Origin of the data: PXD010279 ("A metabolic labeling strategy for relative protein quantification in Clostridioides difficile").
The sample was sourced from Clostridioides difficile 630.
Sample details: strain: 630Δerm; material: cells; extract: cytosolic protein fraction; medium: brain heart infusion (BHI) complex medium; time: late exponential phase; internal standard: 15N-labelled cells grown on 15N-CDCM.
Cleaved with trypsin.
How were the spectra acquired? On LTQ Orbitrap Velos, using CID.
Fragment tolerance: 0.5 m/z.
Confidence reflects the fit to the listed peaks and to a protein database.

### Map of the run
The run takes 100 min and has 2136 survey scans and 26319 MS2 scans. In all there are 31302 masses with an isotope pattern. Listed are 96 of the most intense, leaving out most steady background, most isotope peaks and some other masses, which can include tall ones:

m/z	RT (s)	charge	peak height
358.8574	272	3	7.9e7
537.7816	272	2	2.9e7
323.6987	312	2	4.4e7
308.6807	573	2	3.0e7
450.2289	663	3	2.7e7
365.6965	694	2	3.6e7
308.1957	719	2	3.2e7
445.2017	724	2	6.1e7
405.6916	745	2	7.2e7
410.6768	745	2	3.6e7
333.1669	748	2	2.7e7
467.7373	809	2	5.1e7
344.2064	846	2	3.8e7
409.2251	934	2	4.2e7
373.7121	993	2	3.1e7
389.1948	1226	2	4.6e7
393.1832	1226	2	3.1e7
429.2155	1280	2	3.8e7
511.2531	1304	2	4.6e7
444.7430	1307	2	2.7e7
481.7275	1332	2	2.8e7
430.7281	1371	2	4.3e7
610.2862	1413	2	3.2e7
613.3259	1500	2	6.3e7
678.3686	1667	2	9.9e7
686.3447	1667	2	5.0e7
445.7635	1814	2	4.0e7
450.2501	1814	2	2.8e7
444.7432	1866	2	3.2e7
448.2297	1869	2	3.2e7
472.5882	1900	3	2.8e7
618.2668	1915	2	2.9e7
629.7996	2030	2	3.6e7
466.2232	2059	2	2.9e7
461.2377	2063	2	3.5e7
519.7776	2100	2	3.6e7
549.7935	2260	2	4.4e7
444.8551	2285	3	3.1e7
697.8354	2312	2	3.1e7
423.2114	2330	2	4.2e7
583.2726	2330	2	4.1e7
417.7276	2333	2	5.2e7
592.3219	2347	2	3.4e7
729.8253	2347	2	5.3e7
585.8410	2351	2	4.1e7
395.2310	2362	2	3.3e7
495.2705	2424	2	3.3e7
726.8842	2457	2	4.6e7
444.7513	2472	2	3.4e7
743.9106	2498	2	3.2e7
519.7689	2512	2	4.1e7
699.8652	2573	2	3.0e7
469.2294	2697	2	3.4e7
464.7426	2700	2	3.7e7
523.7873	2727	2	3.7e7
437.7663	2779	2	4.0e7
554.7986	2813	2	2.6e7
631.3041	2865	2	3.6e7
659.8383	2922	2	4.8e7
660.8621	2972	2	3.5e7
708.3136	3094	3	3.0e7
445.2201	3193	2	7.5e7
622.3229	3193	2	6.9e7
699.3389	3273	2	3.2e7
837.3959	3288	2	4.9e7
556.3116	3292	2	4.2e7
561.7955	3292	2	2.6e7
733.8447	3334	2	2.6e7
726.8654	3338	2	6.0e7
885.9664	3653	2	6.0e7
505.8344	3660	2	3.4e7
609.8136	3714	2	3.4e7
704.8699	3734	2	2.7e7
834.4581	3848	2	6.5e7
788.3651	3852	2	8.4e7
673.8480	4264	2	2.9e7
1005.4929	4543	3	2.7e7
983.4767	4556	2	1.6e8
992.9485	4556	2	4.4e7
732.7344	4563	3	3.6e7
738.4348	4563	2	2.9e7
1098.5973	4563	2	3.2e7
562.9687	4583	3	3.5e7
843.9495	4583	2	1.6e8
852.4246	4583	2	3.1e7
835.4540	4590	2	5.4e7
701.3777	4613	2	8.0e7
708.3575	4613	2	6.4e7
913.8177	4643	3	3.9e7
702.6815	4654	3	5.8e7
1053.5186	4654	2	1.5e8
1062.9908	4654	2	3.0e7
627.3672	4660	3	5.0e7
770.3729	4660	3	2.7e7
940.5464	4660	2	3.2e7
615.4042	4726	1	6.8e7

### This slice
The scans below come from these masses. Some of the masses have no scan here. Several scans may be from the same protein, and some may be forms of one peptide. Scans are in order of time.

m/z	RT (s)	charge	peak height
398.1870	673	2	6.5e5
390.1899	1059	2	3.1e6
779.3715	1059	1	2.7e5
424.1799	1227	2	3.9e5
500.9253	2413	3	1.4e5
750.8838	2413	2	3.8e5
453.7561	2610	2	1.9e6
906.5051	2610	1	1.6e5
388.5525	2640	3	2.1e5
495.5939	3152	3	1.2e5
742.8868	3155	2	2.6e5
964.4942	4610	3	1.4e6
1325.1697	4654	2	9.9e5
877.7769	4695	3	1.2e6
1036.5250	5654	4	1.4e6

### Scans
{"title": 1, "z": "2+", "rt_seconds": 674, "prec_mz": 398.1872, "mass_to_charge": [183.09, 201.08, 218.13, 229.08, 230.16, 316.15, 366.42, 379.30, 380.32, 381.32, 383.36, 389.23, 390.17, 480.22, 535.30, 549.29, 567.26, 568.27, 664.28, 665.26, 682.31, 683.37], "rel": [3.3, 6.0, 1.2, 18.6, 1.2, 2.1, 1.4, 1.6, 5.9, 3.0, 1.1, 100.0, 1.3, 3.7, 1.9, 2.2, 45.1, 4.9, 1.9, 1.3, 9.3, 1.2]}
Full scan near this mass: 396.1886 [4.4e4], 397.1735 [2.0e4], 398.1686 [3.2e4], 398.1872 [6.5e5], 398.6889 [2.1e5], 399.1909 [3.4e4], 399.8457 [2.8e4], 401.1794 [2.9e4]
Best candidate: IDSGM[Oxidation]TR
Conf.: confident
Protein: Alanine racemase (alr2, Q180W0)
Explained peaks: y(4) at 480.22, y(5) at 567.26, y(6) at 682.31, b(2) at 229.08, b(3) at 316.15, y(5)-18 at 549.29, y(6)-18 at 664.28, a(2) at 201.08, precursor-18^2 at 389.23, y(5)+i at 568.27, y(6)+i at 683.37

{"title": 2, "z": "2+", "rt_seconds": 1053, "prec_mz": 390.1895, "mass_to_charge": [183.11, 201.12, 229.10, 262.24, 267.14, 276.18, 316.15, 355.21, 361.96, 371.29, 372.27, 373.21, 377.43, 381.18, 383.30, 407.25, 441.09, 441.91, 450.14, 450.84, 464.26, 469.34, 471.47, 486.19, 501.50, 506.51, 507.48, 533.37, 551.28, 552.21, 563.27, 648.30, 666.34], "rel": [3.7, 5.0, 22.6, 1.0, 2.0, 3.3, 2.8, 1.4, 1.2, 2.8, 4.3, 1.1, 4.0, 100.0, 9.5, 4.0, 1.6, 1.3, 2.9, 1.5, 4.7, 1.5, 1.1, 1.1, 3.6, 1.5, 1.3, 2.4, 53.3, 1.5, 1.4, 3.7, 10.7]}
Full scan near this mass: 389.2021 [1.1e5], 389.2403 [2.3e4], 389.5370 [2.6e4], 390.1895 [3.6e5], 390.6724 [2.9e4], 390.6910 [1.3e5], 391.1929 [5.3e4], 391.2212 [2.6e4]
Against scan 1, the neutral mass is about 16.00 Da lighter. Shared peaks include that scan's b(2) and b(3). Moved by the same mass: that scan's y(4) to 464.26, y(5) to 551.28, y(6) to 666.34.
Best candidate: IDSGMTR
Conf.: confident
Protein: Alanine racemase (alr2, Q180W0)
Explained peaks: y(2) at 276.18, y(3) at 407.25, y(4) at 464.26, y(5) at 551.28, y(6) at 666.34, b(2) at 229.10, b(3) at 316.15, y(5)-18 at 533.37, y(5)-18^2 at 267.14, y(6)-18 at 648.30, a(2) at 201.12, precursor-18^2 at 381.18, y(5)+i at 552.21

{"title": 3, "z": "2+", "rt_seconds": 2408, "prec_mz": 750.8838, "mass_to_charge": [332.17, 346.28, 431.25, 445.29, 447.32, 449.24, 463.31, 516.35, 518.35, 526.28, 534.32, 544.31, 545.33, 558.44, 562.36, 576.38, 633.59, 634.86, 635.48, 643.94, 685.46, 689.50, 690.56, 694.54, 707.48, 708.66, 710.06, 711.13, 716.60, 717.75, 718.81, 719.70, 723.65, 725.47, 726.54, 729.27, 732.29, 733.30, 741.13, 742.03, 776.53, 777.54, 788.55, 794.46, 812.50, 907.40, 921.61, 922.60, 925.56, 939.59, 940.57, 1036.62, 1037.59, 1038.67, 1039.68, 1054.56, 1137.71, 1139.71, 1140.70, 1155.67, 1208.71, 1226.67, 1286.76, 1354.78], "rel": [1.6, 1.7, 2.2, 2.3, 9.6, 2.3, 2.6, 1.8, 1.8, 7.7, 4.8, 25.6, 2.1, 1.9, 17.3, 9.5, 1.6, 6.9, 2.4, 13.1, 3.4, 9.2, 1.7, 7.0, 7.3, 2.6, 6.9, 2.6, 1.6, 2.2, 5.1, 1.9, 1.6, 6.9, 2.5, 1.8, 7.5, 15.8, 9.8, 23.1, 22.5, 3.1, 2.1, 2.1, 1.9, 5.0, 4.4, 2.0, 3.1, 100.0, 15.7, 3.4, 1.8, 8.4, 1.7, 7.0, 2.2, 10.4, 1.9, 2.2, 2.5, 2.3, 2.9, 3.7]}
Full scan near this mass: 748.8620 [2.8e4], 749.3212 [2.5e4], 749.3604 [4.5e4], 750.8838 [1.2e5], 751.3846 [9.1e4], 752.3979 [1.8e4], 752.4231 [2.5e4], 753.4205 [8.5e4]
Best candidate: ITM[Oxidation]TVYSLETAQK
Conf.: confident
Protein: Alanine racemase (alr2, Q180W0)
Explained peaks: y(3) at 346.28, y(4) at 447.32, y(5) at 576.38, y(6) at 689.50, y(7) at 776.53, y(8) at 939.59, y(9) at 1038.67, y(10) at 1139.71, y(11) at 1286.76, y(11)^2 at 643.94, y(12)^2 at 694.54, b(4) at 463.31, b(5) at 562.36, b(6) at 725.47, b(7) at 812.50, b(8) at 925.56, b(9) at 1054.56, b(10) at 1155.67, b(11) at 1226.67, b(12) at 1354.78, y(8)-18 at 921.61, y(12)-18^2 at 685.46, b(4)-18 at 445.29, b(5)-18 at 544.31, b(6)-18 at 707.48, b(7)-18 at 794.46, b(9)-18 at 1036.62, b(10)-18 at 1137.71, b(11)-18 at 1208.71, a(5) at 534.32, precursor-18^2 at 742.03, y(6)+i at 690.56, b(6)-18+i at 708.66, b(6)+i at 726.54, y(7)+i at 777.54, y(8)+i at 940.57, y(9)+i at 1039.68, y(10)+i at 1140.70

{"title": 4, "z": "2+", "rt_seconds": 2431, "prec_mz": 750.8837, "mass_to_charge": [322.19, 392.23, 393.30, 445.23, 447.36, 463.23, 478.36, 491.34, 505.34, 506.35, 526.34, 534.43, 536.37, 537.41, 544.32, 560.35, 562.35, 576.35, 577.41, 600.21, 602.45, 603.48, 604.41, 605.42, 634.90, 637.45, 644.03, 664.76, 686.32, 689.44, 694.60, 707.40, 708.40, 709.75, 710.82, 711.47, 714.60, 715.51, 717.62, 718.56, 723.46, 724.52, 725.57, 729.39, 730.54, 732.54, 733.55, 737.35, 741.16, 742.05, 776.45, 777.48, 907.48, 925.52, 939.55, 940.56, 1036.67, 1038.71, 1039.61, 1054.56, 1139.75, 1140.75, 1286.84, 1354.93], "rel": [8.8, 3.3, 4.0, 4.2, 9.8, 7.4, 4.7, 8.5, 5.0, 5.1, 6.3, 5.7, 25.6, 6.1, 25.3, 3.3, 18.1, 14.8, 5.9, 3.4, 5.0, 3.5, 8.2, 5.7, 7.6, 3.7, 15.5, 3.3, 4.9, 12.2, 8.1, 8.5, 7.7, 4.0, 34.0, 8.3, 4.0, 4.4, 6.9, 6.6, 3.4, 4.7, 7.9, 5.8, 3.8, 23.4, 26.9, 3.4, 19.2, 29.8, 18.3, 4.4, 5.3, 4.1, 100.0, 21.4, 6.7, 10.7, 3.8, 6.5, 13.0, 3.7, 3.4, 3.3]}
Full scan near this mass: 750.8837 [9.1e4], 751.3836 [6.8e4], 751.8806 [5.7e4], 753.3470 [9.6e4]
The same precursor as scan 3 and at about the same time. The peaks in common include scan 3's y(6), y(7), y(8), y(9), y(10), y(11), y(11)^2 and y(12)^2.
Best candidate: ITM[Oxidation]TVYSLETAQK
Conf.: confident
Protein: Alanine racemase (alr2, Q180W0)
Explained peaks: y(4) at 447.36, y(5) at 576.35, y(6) at 689.44, y(7) at 776.45, y(8) at 939.55, y(9) at 1038.71, y(10) at 1139.75, y(11) at 1286.84, y(11)^2 at 644.03, y(12)^2 at 694.60, b(4) at 463.23, b(5) at 562.35, b(8) at 925.52, b(9) at 1054.56, b(4)-18 at 445.23, b(5)-18 at 544.32, b(6)-18 at 707.40, b(8)-18 at 907.48, b(9)-18 at 1036.67, a(5) at 534.43, precursor-18^2 at 742.05, y(5)+i at 577.41, y(7)+i at 777.48, y(8)+i at 940.56, y(9)+i at 1039.61, y(10)+i at 1140.75

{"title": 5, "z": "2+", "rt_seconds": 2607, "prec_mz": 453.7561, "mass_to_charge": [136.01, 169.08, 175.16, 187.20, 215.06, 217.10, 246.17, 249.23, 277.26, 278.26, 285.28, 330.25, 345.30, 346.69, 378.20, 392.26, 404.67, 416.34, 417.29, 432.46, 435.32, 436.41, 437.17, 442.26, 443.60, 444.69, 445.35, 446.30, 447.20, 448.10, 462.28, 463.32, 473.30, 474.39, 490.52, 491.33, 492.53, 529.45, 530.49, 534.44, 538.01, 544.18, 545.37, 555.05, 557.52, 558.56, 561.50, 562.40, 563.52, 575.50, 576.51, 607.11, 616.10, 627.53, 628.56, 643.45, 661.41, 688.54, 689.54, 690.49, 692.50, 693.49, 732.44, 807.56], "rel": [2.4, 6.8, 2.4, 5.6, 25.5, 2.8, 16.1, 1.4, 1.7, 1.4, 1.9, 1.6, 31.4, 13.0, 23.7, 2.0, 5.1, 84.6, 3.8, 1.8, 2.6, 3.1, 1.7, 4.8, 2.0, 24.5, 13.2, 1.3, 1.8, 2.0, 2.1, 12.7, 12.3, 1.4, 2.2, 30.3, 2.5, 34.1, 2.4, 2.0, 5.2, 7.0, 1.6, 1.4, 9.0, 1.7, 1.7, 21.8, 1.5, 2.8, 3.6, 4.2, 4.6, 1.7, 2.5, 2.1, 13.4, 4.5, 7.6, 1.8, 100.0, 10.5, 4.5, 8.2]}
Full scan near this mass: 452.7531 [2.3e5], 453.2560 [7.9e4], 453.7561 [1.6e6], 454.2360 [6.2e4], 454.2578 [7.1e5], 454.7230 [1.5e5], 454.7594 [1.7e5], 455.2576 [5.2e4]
Best candidate: VDYLAVAR
Conf.: confident
Protein: Alanine racemase (alr2, Q180W0)
Explained peaks: y(1) at 175.16, y(2) at 246.17, y(3) at 345.30, y(4) at 416.34, y(5) at 529.45, y(6) at 692.50, y(6)^2 at 346.69, y(7) at 807.56, b(2) at 215.06, b(3) at 378.20, b(4) at 491.33, b(5) at 562.40, b(6) at 661.41, b(7) at 732.44, b(4)-18 at 473.30, b(6)-18 at 643.45, a(2) at 187.20, a(4) at 463.32, precursor-18^2 at 444.69, Imm-Y at 136.01, y(4)+i at 417.29, b(4)-18+i at 474.39, b(4)+i at 492.53, y(5)+i at 530.49, b(5)+i at 563.52, y(6)+i at 693.49

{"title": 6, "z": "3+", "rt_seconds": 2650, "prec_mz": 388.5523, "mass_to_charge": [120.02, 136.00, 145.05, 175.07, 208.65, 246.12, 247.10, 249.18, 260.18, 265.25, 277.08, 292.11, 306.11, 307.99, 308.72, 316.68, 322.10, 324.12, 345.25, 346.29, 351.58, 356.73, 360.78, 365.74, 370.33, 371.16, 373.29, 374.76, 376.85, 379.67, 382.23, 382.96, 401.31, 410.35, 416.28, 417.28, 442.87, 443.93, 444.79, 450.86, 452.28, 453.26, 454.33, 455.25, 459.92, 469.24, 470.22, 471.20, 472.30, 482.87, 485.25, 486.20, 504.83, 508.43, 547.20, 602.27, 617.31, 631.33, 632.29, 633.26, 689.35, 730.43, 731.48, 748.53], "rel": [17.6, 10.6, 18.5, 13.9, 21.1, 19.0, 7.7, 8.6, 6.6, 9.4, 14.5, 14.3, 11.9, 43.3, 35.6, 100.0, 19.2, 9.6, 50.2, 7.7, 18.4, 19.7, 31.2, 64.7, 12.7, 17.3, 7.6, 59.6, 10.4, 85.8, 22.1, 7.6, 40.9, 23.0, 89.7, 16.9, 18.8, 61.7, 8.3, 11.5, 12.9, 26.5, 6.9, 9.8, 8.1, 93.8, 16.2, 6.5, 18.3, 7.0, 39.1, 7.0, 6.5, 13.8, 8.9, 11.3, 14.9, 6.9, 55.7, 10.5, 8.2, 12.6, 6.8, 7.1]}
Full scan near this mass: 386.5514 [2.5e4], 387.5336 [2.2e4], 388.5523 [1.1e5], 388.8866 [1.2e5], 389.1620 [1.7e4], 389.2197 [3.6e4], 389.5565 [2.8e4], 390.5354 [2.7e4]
Against scan 5, this peptide measures about 257.14 Da heavier. The peaks in common include that scan's y(1), y(2), y(3) and y(4). Moved by the same mass: that scan's b(2) to 472.30 (b(4) here), b(4) to 748.53 (b(6) here).
Best candidate: EKVDYLAVAR
Conf.: confident
Protein: Alanine racemase (alr2, Q180W0)
Explained peaks: y(1) at 175.07, y(2) at 246.12, y(3) at 345.25, y(4) at 416.28, y(4)^2 at 208.65, y(5)^2 at 265.25, b(4) at 472.30, b(6) at 748.53, b(6)^2 at 374.76, b(7)^2 at 410.35, b(8)^2 at 459.92, b(4)-17 at 455.25, b(5)-18 at 617.31, b(6)-18 at 730.43, b(6)-18^2 at 365.74, b(7)-18^2 at 401.31, b(8)-18^2 at 450.86, Imm-Y at 136.00, y(4)+i at 417.28, b(6)-18+i at 731.48

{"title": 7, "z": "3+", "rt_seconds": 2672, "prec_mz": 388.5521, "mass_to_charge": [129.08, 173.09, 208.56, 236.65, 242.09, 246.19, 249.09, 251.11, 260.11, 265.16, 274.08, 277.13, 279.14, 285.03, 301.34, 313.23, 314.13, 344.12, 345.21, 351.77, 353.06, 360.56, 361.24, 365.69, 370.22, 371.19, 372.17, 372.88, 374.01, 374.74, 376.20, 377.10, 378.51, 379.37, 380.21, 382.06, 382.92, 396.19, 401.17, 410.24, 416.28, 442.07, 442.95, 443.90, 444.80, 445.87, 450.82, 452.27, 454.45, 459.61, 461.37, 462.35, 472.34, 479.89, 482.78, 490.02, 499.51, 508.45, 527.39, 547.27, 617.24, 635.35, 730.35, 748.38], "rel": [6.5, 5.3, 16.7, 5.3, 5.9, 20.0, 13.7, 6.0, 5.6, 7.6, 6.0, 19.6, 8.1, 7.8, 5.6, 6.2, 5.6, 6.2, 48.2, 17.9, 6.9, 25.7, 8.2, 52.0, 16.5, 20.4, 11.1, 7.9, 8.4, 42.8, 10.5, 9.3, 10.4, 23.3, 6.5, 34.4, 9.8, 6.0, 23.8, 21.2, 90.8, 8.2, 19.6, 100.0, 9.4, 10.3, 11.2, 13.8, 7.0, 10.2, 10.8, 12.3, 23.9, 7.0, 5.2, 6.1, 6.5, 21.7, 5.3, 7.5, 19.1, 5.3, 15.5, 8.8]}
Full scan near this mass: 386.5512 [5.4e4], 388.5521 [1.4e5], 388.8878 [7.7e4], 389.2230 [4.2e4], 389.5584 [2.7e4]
Same precursor as scan 6 and at about the same time. Recurring here: that scan's b(4), b(6), b(6)^2, b(7)^2, y(2), y(3), y(4) and y(5)^2.
Best candidate: EKVDYLAVAR
Conf.: confident
Protein: Alanine racemase (alr2, Q180W0)
Explained peaks: y(2) at 246.19, y(3) at 345.21, y(3)^2 at 173.09, y(4) at 416.28, y(5)^2 at 265.16, b(4) at 472.34, b(4)^2 at 236.65, b(5) at 635.35, b(6) at 748.38, b(6)^2 at 374.74, b(7)^2 at 410.24, b(6)-18^2 at 365.69, b(8)-18^2 at 450.82

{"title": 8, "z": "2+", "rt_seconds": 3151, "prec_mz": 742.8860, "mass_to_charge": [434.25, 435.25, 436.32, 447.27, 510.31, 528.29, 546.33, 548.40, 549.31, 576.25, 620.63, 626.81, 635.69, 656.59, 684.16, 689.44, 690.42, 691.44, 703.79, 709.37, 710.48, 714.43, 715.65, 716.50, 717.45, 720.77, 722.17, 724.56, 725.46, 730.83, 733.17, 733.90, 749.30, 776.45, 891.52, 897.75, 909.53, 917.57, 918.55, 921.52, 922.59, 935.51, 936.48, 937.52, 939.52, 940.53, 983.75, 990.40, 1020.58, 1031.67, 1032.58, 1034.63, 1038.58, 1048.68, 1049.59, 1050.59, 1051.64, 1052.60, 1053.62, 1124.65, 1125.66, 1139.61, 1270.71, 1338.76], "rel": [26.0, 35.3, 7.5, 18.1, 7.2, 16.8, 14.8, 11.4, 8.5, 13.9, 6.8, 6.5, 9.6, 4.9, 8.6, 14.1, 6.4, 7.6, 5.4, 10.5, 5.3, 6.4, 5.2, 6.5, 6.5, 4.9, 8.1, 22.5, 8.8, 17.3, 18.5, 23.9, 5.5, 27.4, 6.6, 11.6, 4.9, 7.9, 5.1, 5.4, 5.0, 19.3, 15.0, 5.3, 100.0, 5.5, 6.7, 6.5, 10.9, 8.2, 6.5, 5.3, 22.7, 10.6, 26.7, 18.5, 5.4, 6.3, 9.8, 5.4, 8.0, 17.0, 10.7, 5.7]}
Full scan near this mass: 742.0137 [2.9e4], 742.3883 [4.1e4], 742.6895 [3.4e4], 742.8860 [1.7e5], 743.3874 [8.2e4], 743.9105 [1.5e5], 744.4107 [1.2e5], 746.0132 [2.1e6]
Relative to scan 4, this peptide measures about 16.00 Da lighter. Recurring here: that scan's y(5), y(6), y(7) and y(8). Shifted by that mass: scan 4's b(5) to 546.33, b(8) to 909.53, y(11) to 1270.71.
Best candidate: ITMTVYSLETAQK
Conf.: confident
Protein: Alanine racemase (alr2, Q180W0)
Explained peaks: y(5) at 576.25, y(6) at 689.44, y(7) at 776.45, y(8) at 939.52, y(11) at 1270.71, b(5) at 546.33, b(6) at 709.37, b(8) at 909.53, b(12) at 1338.76, y(8)-18 at 921.52, b(5)-18 at 528.29, b(6)-18 at 691.44, b(8)-18 at 891.52, b(4) or y(4) at 447.27, b(9)-18 or y(9)-18 at 1020.58, y(9) or b(9) at 1038.58, y(10) or b(10) at 1139.61, precursor-18^2 at 733.90, y(6)+i at 690.42, b(6)+i at 710.48, y(8)+i at 940.53

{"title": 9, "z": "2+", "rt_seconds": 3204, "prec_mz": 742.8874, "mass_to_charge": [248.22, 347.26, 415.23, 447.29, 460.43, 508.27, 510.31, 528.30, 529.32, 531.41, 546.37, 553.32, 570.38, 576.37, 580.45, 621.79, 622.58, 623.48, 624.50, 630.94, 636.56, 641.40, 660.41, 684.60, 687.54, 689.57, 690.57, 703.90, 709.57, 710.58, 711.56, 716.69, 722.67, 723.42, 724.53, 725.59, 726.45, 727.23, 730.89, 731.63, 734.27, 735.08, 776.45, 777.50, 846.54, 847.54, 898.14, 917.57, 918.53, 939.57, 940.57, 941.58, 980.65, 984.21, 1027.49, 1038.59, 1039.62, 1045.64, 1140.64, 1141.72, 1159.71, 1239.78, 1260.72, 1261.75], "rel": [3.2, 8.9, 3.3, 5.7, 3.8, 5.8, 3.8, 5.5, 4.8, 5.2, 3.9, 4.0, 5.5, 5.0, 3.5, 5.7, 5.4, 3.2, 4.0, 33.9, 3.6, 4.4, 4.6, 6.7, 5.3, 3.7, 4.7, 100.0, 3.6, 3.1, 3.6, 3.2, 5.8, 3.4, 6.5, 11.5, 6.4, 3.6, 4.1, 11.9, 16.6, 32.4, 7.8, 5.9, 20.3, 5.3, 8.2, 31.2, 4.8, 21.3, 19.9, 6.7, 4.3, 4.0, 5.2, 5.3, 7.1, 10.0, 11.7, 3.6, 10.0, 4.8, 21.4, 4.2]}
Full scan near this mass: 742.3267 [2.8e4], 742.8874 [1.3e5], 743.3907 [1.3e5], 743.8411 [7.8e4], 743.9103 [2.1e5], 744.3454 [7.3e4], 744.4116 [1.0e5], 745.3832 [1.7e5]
The same precursor as scan 8. Shared peaks include that scan's b(5), y(5), y(7) and y(8).
Best candidate: ITMTVYSLETAQK
Conf.: probable
Protein: Alanine racemase (alr2, Q180W0)
Explained peaks: y(5) at 576.37, y(7) at 776.45, y(8) at 939.57, b(5) at 546.37, b(5)-18 at 528.30

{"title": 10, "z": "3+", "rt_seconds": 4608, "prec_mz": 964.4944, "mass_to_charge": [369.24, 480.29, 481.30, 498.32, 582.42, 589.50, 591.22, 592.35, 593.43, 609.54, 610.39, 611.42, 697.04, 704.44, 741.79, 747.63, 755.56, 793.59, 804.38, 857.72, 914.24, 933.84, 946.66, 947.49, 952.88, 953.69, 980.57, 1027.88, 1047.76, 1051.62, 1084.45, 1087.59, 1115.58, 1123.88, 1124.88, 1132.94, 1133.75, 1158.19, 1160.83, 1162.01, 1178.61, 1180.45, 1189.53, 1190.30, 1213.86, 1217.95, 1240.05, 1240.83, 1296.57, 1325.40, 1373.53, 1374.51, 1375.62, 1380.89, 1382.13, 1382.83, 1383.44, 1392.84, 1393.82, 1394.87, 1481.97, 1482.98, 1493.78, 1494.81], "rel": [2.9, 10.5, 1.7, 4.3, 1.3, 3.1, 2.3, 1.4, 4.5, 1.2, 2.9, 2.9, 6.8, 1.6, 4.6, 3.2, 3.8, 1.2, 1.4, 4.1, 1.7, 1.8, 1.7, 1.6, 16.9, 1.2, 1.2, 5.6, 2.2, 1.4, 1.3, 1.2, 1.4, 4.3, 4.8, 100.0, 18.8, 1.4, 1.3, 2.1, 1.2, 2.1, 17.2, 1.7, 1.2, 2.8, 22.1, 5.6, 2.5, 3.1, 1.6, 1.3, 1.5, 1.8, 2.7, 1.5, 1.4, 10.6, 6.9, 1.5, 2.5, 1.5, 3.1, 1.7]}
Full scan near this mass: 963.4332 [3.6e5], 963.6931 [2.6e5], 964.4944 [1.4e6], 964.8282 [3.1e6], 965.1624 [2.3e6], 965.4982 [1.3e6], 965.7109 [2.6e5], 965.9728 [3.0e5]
Best candidate: QNGITLPILN[Deamidated]LGYTPDEAFEDSIKNK
Conf.: probable
Could also be: QN[Deamidated]GITLPILNLGYTPDEAFEDSIKNK (unlikely)
Protein: Alanine racemase (alr2, Q180W0)
Explained peaks for the leading candidate: y(5) at 589.50, y(12) at 1392.84, y(12)^2 at 697.04, y(13) at 1493.78, y(13)^2 at 747.63, y(15)^2 at 857.72, y(20)^2 at 1132.94, y(21)^2 at 1189.53, y(22)^2 at 1240.05, y(24)^2 at 1325.40, b(6)-17 at 610.39, b(10)-18 at 1047.76, b(14)-18 at 1481.97, y(12)+i at 1393.82, b(14)-18+i at 1482.98, y(13)+i at 1494.81

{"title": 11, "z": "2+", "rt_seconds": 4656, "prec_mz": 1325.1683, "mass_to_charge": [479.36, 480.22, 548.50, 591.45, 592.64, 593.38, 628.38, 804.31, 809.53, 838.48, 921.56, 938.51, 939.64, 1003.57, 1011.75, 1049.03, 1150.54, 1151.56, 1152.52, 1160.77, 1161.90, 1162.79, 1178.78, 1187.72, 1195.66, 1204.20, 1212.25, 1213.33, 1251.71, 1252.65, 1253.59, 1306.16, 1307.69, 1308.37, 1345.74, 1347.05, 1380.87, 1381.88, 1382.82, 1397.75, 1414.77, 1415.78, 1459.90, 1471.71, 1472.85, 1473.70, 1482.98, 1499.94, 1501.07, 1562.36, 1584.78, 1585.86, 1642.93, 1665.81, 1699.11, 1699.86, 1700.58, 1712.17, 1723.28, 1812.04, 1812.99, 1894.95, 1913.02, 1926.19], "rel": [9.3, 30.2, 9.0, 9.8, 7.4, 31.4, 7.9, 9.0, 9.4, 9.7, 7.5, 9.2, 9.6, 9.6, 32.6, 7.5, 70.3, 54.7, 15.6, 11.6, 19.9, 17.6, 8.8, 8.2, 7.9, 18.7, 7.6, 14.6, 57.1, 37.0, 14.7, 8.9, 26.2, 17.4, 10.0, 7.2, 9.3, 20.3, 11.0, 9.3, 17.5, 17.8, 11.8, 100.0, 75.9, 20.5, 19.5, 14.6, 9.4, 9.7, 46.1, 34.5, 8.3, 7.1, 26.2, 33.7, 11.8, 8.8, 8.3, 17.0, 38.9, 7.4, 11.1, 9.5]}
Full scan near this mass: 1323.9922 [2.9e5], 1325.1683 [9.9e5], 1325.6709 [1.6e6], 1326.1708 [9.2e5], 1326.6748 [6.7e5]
Against scan 10, the neutral mass is about 242.14 Da lighter. Shifted by that mass, divided by the ion's charge: that scan's y(12) to 1150.54 (y(10) here), y(13) to 1251.71 (y(11) here), y(20)^2 to 1011.75 (y(18)^2 here).
Best candidate: QN[Deamidated]GITLPILNLGYTPDEAFEDSIK
Conf.: likely
Could also be: QNGITLPILN[Deamidated]LGYTPDEAFEDSIK (unlikely)
Protein: Alanine racemase (alr2, Q180W0)
Explained peaks for the leading candidate: y(5) at 591.45, y(7) at 809.53, y(8) at 938.51, y(10) at 1150.54, y(11) at 1251.71, y(12) at 1414.77, y(13) at 1471.71, y(14) at 1584.78, y(15) at 1699.11, y(16) at 1812.04, y(18)^2 at 1011.75, b(6) at 628.38, b(8) at 838.48, b(11) at 1178.78, b(14) at 1499.94, b(16) at 1712.17, y(8)-17 at 921.56, y(12)-17 at 1397.75, b(11)-18 at 1160.77, b(11)-17 at 1161.90, b(13)-18 at 1380.87, b(13)-17 at 1381.88, b(14)-17 at 1482.98, b(18)-17 at 1894.95, y(10)+i at 1151.56, b(11)-17+i at 1162.79, y(11)+i at 1252.65, b(13)-17+i at 1382.82, y(12)+i at 1415.78, y(13)+i at 1472.85, b(14)+i at 1501.07, y(14)+i at 1585.86

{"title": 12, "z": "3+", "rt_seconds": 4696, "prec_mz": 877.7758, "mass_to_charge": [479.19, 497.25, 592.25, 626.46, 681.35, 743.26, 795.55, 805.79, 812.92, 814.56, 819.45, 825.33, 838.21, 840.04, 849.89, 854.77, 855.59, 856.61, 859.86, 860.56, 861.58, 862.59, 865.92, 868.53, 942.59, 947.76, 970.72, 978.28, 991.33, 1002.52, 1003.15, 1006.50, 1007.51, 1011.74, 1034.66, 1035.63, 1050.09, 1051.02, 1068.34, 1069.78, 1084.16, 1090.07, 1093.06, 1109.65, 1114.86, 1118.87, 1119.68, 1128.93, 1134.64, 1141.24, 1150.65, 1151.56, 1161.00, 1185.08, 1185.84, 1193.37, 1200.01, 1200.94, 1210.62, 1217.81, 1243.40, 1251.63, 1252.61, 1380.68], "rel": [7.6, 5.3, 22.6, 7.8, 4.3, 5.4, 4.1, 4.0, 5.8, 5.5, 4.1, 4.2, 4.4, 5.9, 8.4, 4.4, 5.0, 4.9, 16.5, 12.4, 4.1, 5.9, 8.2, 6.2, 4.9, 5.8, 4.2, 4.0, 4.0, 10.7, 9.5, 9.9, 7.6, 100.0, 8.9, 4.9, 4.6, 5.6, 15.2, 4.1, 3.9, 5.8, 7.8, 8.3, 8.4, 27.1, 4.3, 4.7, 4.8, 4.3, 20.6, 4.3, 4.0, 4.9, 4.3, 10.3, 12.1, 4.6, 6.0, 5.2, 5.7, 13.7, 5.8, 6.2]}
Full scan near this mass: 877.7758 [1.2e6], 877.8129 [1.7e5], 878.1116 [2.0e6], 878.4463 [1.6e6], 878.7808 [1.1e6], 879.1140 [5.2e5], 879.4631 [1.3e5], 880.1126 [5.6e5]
Best candidate: [Gln->pyro-Glu]-QNGITLPILNLGYTPDEAFEDSIK
Conf.: probable
Protein: Alanine racemase (alr2, Q180W0)
Explained peaks: y(10) at 1150.65, y(11) at 1251.63, y(15)^2 at 849.89, y(18)^2 at 1011.74, y(19)^2 at 1068.34, y(20)^2 at 1118.87, b(5) at 497.25, b(12) at 1217.81, b(13) at 1380.68, y(18)-18^2 at 1002.52, y(20)-18^2 at 1109.65, b(6)-18 at 592.25, y(10)+i at 1151.56, y(11)+i at 1252.61

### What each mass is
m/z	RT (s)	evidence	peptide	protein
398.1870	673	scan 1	IDSGM[Oxidation]TR	alr2
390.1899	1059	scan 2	IDSGMTR	alr2
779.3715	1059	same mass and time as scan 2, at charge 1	IDSGMTR	alr2
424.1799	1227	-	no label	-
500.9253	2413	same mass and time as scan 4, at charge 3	ITM[Oxidation]TVYSLETAQK	alr2
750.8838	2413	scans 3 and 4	ITM[Oxidation]TVYSLETAQK	alr2
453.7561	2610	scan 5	VDYLAVAR	alr2
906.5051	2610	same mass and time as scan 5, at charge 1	VDYLAVAR	alr2
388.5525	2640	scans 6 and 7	EKVDYLAVAR	alr2
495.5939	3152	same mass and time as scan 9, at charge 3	ITMTVYSLETAQK	alr2
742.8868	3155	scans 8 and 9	ITMTVYSLETAQK	alr2
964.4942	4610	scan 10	QNGITLPILN[Deamidated]LGYTPDEAFEDSIKNK (site uncertain)	alr2
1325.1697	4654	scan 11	QN[Deamidated]GITLPILNLGYTPDEAFEDSIK (site uncertain)	alr2
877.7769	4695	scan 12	[Gln->pyro-Glu]-QNGITLPILNLGYTPDEAFEDSIK	alr2
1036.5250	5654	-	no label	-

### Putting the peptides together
- Scans 1, 2, 3, 4, 5, 6, 7, 8, 9, 10, 11 and 12: 6 peptides of Alanine racemase (alr2, Q180W0). These scans cover residues 57-66, 75-113 and 131-137 of its 385 residues.